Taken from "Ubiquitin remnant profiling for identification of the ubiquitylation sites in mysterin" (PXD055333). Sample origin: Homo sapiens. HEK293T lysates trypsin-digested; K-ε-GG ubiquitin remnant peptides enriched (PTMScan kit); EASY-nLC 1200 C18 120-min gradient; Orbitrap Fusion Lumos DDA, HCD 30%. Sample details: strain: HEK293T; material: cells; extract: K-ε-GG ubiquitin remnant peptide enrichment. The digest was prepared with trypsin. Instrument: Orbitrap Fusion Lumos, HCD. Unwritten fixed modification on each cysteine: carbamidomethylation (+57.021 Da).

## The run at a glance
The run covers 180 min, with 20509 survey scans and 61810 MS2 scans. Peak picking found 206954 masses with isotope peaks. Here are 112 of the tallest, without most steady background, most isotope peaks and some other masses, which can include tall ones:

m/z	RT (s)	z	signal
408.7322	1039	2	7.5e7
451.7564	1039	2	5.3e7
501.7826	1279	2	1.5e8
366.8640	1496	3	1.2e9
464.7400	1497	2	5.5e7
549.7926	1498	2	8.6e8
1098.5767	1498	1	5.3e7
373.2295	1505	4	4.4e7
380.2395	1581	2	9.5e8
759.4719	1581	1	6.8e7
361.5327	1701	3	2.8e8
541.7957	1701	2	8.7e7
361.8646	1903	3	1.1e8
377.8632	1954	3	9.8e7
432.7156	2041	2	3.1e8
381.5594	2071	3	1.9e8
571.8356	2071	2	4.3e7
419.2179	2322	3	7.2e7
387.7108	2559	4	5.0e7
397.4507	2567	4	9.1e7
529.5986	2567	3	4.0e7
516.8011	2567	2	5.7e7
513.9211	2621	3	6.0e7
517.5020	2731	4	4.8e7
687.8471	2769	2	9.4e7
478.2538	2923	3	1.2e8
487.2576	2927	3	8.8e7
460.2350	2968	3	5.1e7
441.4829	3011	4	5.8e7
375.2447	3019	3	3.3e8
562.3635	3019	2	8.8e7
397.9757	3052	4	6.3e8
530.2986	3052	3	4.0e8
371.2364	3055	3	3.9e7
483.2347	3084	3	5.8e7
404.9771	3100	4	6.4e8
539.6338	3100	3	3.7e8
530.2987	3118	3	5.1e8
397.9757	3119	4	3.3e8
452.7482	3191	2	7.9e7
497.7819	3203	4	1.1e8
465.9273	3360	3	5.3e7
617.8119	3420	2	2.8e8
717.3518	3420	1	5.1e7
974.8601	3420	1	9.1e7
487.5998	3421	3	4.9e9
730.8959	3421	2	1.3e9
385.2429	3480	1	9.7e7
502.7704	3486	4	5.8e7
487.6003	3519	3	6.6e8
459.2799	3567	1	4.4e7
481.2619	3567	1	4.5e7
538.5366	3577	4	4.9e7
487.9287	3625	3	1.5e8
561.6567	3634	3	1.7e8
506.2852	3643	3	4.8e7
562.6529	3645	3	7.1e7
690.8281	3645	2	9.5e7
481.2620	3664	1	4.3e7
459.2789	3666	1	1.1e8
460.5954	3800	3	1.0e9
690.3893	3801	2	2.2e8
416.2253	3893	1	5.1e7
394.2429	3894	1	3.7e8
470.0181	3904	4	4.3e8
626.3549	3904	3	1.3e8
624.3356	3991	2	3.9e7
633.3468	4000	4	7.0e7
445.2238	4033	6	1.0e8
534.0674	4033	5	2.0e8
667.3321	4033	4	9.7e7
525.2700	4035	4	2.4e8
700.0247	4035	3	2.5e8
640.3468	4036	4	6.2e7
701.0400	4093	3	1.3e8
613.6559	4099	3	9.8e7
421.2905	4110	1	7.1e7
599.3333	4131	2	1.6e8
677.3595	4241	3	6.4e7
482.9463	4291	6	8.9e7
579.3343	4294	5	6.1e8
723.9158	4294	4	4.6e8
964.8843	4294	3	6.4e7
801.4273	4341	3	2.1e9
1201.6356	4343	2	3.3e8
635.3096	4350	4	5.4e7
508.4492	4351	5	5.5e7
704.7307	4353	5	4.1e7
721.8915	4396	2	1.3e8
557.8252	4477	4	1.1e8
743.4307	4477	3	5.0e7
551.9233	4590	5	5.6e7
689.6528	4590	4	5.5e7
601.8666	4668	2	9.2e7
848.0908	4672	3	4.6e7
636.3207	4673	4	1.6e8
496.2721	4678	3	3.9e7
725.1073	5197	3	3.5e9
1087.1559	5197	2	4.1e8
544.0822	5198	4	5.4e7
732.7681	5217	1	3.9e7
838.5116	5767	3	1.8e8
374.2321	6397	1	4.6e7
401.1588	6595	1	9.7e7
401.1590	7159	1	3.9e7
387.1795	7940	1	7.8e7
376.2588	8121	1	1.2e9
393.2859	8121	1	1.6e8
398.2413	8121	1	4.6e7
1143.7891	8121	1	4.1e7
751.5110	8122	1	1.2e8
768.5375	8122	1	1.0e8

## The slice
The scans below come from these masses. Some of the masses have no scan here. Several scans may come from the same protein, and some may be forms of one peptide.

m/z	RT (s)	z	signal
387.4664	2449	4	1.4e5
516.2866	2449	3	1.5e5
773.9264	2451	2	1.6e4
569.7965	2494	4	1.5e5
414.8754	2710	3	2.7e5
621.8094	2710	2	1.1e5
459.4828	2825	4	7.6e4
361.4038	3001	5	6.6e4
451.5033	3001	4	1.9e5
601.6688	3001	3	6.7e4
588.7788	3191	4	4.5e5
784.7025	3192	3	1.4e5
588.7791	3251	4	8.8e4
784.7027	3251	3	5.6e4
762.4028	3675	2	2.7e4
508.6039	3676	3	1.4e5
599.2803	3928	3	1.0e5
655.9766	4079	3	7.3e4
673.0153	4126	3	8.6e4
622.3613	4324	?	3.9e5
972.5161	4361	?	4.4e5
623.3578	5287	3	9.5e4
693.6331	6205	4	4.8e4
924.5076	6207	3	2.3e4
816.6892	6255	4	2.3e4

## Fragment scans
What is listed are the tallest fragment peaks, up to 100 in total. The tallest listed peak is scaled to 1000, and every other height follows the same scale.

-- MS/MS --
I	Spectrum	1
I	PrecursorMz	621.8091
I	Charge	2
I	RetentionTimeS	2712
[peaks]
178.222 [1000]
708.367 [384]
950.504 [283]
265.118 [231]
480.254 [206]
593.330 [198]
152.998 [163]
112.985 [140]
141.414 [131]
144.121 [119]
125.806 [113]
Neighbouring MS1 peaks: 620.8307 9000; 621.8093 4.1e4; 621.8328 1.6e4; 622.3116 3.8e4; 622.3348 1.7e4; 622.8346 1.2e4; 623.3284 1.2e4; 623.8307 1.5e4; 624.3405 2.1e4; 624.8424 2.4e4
Plausible peptides:
#1 YEK[+114.0429]DIAAYR 99%
Assigned peaks:
- y(6), 708.367
- y(7), 950.504
- a(2), 265.118
- y(4), 480.254
- y(5), 593.330

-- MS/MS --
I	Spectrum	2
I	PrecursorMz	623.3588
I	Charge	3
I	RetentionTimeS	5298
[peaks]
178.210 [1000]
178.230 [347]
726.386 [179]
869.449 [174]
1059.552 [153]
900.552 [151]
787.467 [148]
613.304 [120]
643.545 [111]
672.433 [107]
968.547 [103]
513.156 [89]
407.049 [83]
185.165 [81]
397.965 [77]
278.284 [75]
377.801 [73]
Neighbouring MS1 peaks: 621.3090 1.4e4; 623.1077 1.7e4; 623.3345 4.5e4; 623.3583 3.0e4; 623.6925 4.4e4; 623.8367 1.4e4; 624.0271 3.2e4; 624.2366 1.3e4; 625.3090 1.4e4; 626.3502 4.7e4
Plausible peptides:
#1 K[+114.0429]QNVDGLVLDTLAVIR 90%
Assigned peaks:
- b(7), 869.449
- y(8), 900.552
- y(7), 787.467
- y(6), 672.433

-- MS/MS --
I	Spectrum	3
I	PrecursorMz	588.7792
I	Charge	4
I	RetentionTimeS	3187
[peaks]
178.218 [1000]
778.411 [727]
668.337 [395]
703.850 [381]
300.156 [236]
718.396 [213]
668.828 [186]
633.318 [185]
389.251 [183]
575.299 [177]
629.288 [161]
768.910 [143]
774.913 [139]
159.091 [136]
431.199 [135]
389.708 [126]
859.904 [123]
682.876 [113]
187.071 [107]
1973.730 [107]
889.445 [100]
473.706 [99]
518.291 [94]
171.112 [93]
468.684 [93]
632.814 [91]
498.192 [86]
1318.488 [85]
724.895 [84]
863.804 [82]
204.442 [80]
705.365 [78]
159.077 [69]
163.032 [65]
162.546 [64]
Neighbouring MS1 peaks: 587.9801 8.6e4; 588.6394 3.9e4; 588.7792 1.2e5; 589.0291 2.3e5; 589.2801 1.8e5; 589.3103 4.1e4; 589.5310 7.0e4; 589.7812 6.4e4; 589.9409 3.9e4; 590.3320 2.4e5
Plausible peptides:
#1 LGEMWNNTAADDKQPYEK[+114.0429]K 90%
#2 LGEMWNNTAADDKQPYEKK[+114.0429] 10%
Assigned peaks for the leading candidate:
- y(5), 778.411
- y(10)²⁺, 668.337
- y(11)²⁺, 703.850
- b(3), 300.156
- y(2), 389.251
- y(8)²⁺, 575.299
- imm. W, 159.091
- b(4), 431.199
- y(5)²⁺, 389.708
- y(14)-NH3²⁺, 859.904
- internal GE, 187.071
- y(6)-NH3, 889.445
- y(3), 518.291
- b(2), 171.112
- y(9)²⁺, 632.814
- internal GE-CO, 159.077

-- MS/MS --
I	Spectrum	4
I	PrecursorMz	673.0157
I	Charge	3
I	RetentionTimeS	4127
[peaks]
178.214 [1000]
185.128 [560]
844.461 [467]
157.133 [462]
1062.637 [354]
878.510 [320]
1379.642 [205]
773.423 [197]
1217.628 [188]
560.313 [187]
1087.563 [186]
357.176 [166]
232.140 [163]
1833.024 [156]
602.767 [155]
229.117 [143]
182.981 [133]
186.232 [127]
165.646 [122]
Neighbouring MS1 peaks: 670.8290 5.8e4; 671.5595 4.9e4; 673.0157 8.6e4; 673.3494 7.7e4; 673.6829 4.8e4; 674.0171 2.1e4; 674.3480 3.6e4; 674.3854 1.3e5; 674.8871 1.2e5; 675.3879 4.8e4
Plausible peptides:
#1 ALVENLCMK[+114.0429]AVNQSIGR 90%
Assigned peaks:
- b(2), 185.128
- y(8), 844.461
- a(2), 157.133
- y(7), 773.423
- y(10), 1217.628
- y(5), 560.313
- internal ENL, 357.176
- y(2), 232.140
- internal VE, 229.117

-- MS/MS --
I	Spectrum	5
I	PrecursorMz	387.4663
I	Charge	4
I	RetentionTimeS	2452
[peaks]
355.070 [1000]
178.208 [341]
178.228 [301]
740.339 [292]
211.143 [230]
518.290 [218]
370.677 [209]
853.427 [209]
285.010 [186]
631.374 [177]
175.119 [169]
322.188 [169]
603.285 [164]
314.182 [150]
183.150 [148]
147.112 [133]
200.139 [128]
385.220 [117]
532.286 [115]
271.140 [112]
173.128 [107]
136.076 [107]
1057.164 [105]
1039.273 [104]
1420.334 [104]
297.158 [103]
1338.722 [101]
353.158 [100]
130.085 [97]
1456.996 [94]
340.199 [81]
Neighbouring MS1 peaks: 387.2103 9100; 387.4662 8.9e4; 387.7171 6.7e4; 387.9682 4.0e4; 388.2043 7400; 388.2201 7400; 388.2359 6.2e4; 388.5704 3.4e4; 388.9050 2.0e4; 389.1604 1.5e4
Plausible peptides:
#1 AK[+114.0429]AVPLIHQEGNR 99%
Assigned peaks:
- y(6), 740.339
- y(6)²⁺, 370.677
- y(7), 853.427
- y(1), 175.119
- y(5), 603.285
- b(2), 314.182
- b(3), 385.220
- y(9)²⁺, 532.286
- b(2)-NH3, 297.158

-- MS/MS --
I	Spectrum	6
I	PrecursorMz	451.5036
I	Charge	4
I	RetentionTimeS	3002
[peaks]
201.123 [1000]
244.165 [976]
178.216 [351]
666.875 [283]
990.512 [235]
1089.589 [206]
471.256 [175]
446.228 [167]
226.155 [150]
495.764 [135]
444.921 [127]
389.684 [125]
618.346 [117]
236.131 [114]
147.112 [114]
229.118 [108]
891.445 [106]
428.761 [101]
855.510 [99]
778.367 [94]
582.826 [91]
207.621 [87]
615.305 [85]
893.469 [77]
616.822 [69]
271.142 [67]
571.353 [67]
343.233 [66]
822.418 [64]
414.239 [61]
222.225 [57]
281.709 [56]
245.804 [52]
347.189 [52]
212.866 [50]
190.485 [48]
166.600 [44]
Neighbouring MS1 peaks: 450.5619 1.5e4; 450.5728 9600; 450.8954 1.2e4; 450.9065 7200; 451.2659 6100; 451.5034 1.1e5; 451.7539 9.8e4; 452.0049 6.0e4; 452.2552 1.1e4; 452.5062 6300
Plausible peptides:
#1 DIK[+114.0429]PAATHHYLVVPK 99%
Assigned peaks:
- a(2), 201.123
- y(2), 244.165
- y(12)²⁺, 666.875
- b(3), 471.256
- y(2)-H2O, 226.155
- y(12)³⁺, 444.921
- y(11)²⁺, 618.346
- b(3)²⁺, 236.131
- y(1), 147.112
- b(2), 229.118
- y(7), 855.510
- y(10)²⁺, 582.826
- y(3), 343.233

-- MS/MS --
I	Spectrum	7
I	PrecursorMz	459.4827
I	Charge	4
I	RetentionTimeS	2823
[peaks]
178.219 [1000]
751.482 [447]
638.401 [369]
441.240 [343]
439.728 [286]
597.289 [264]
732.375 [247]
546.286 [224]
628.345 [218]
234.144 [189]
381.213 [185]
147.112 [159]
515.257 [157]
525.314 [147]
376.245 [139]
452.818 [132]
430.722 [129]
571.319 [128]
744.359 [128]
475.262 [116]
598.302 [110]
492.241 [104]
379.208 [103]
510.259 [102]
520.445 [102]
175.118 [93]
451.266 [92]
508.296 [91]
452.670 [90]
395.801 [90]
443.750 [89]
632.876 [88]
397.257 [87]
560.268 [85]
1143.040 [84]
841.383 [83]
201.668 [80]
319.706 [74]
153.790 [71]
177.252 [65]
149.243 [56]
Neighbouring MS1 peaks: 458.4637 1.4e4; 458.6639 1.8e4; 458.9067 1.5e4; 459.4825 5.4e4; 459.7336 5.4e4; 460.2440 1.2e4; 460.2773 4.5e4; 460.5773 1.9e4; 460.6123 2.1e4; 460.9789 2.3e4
Plausible peptides:
#1 K[+114.0429]KHPDASVNFSEFSK 60%
#2 KK[+114.0429]HPDASVNFSEFSK 40%
Assigned peaks for the leading candidate:
- b(7)²⁺, 439.728
- y(5), 597.289
- b(9)²⁺, 546.286
- y(2), 234.144
- y(3), 381.213
- y(1), 147.112
- b(7)-H2O²⁺, 430.722
- y(6), 744.359
- y(4)-H2O, 492.241
- y(4), 510.259
- b(3), 508.296
- y(7)-NH3, 841.383

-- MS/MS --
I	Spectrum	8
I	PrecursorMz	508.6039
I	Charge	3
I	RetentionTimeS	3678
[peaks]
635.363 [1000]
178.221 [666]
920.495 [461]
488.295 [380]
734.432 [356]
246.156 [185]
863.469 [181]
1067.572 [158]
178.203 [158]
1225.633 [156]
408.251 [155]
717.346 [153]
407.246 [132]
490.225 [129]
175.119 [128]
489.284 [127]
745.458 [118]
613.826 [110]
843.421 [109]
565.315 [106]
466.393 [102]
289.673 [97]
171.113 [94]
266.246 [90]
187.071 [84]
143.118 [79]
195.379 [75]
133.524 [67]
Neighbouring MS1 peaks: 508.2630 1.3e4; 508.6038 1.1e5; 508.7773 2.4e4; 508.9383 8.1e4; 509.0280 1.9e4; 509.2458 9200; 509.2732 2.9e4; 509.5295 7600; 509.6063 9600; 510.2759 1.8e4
Plausible peptides:
#1 IGQGTFGEVFK[+114.0429]AR 99%
Assigned peaks:
- y(4), 635.363
- y(7), 920.495
- y(3), 488.295
- y(5), 734.432
- y(2), 246.156
- y(6), 863.469
- y(8), 1067.572
- y(10), 1225.633
- y(1), 175.119
- internal VFK[+114.0429], 489.284
- b(2), 171.113
- internal GE, 187.071
- a(2), 143.118

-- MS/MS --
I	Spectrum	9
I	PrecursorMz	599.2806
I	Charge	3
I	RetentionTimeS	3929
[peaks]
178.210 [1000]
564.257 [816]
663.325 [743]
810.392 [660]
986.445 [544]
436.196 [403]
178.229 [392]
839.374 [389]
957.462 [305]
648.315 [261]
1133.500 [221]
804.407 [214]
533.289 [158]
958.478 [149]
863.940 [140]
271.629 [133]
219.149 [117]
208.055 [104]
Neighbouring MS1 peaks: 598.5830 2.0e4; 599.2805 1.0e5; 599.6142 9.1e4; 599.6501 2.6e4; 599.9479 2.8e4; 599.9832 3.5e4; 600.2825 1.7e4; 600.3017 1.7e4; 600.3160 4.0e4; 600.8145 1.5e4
Plausible peptides:
#1 GK[+114.0429]MSSYAFFVQTCR 90%
Assigned peaks:
- y(4), 564.257
- y(5), 663.325
- y(6), 810.392
- b(8), 986.445
- y(3), 436.196
- b(7), 839.374
- y(7), 957.462
- b(9), 1133.500

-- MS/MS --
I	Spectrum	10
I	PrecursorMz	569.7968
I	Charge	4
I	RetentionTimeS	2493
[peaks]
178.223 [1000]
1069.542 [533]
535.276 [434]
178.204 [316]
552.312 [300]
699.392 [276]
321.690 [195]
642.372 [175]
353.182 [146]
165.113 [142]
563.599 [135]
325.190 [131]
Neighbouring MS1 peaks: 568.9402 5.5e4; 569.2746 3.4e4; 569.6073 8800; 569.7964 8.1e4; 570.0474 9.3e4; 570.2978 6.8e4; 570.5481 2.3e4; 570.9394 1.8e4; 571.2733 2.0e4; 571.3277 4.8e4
Plausible peptides:
#1 AKPSPAPPSTTTAPDASGPQK[+114.0429]R 60%
Assigned peaks:
- y(9), 1069.542
- y(9)²⁺, 535.276
- b(6), 552.312
- y(5), 699.392
- y(4)²⁺, 321.690
- y(4), 642.372
- internal PSPA, 353.182
- b(7)²⁺, 325.190

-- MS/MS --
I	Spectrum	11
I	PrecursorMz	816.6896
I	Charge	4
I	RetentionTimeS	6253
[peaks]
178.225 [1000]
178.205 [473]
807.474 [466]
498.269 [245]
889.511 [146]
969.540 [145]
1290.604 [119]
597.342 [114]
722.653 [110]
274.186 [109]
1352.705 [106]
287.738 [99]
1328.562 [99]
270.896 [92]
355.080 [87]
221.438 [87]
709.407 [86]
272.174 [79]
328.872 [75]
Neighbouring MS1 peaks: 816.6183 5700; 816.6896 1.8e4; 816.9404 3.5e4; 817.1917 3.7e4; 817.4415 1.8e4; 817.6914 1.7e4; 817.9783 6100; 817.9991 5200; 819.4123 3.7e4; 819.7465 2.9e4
Plausible peptides:
#1 TGTLTEDGLDVMGVVPLK[+114.0429]GQAFLPLVPEPR 60%
Assigned peaks:
- y(7), 807.474
- y(4), 498.269
- b(13), 1290.604
- y(5), 597.342
- internal PLK[+114.0429]GQA, 709.407
- y(2), 272.174

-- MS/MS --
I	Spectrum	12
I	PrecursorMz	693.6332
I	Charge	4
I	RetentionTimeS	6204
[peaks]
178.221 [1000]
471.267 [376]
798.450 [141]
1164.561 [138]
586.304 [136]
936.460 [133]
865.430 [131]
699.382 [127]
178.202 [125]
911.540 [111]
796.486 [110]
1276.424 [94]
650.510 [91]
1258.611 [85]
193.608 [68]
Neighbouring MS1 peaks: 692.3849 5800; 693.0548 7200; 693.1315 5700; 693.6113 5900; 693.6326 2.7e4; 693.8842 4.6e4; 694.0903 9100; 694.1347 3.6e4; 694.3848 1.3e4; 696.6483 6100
Plausible peptides:
#1 AYVRDPYALDLIDK[+114.0429]LLVLDPAQR 90%
Assigned peaks:
- y(4), 471.267
- y(7), 798.450
- b(10), 1164.561
- y(5), 586.304
- b(8), 936.460
- b(7), 865.430
- y(6), 699.382
- y(8), 911.540

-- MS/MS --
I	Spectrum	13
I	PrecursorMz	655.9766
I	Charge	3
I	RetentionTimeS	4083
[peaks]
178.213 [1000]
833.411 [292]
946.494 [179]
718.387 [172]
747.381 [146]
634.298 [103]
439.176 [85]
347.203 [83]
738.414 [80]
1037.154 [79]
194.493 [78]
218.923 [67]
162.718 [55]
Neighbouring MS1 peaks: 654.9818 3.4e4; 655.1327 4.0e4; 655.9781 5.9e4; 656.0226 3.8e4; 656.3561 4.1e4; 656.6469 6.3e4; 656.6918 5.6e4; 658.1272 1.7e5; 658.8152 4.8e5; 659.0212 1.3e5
Plausible peptides:
#1 CPSCSFPALLDSDVK[+114.0429]R 60%
Assigned peaks:
- y(6), 833.411
- y(7), 946.494
- y(5), 718.387

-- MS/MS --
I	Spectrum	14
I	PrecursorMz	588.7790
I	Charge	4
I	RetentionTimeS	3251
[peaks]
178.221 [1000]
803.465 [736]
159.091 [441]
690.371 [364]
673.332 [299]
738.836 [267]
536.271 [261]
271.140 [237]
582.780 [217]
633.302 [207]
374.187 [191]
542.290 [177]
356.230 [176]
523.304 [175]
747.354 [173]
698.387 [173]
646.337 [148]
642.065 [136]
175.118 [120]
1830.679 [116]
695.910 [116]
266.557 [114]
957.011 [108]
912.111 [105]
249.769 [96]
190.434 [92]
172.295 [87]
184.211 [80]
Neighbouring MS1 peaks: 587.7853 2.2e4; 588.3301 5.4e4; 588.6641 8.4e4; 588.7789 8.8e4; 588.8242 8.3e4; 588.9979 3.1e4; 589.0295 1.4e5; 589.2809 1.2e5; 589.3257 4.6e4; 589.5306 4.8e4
Plausible peptides:
#1 K[+114.0429]LGEMWNNTAADDKQPYEK 90%
Assigned peaks:
- imm. W, 159.091
- b(5), 673.332
- y(13)-NH3²⁺, 738.836
- y(4), 536.271
- y(10)²⁺, 582.780
- y(11)²⁺, 633.302
- b(4), 542.290
- b(2), 356.230
- y(13)²⁺, 747.354

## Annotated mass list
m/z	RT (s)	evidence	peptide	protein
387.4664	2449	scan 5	AK[+114.0429]AVPLIHQEGNR	AIP
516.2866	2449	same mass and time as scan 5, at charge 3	AK[+114.0429]AVPLIHQEGNR	AIP
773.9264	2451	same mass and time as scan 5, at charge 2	AK[+114.0429]AVPLIHQEGNR	AIP
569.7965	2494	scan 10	AKPSPAPPSTTTAPDASGPQK[+114.0429]R (uncertain)	PEX19, if the peptide is right
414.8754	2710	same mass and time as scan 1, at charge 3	YEK[+114.0429]DIAAYR	HMGB1 (or a close relative)
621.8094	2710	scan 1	YEK[+114.0429]DIAAYR	HMGB1 (or a close relative)
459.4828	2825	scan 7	K[+114.0429]KHPDASVNFSEFSK (site uncertain)	HMGB1
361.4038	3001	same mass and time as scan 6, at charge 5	DIK[+114.0429]PAATHHYLVVPK	HINT3
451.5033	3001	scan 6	DIK[+114.0429]PAATHHYLVVPK	HINT3
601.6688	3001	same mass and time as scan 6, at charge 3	DIK[+114.0429]PAATHHYLVVPK	HINT3
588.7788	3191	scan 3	LGEMWNNTAADDKQPYEK[+114.0429]K (site uncertain)	HMGB1
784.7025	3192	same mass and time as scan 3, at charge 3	LGEMWNNTAADDKQPYEK[+114.0429]K (site uncertain)	HMGB1
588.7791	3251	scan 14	K[+114.0429]LGEMWNNTAADDKQPYEK	HMGB1
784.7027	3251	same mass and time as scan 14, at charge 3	K[+114.0429]LGEMWNNTAADDKQPYEK	HMGB1
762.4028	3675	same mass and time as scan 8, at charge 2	IGQGTFGEVFK[+114.0429]AR	CDK9
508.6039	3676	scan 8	IGQGTFGEVFK[+114.0429]AR	CDK9
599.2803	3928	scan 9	GK[+114.0429]MSSYAFFVQTCR	HMGB1 (or a close relative)
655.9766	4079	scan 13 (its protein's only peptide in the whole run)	CPSCSFPALLDSDVK[+114.0429]R (uncertain)	RNF216, if the peptide is right (rests on one peptide)
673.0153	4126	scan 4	ALVENLCMK[+114.0429]AVNQSIGR	DDX12P (or a close relative)
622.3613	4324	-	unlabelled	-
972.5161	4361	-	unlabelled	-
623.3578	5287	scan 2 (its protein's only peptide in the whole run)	K[+114.0429]QNVDGLVLDTLAVIR	RSPRY1 (rests on one peptide)
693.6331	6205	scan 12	AYVRDPYALDLIDK[+114.0429]LLVLDPAQR	CDK9
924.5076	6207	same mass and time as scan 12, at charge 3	AYVRDPYALDLIDK[+114.0429]LLVLDPAQR	CDK9
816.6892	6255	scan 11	TGTLTEDGLDVMGVVPLK[+114.0429]GQAFLPLVPEPR (uncertain)	ATP13A2, if the peptide is right

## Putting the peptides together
- Scans 1, 3, 7, 9 and 14: 5 peptides of High mobility group protein B1 (HMGB1, P09429). These scans cover residues 11-24, 29-43, 128-147 and 155-163 of its 215 residues. 2 of the peptides could also come from a close relative.
- Scans 8 and 12: 2 peptides of Cyclin-dependent kinase 9 (CDK9, P50750). These scans cover residues 25-37 and 281-303 of its 372 residues.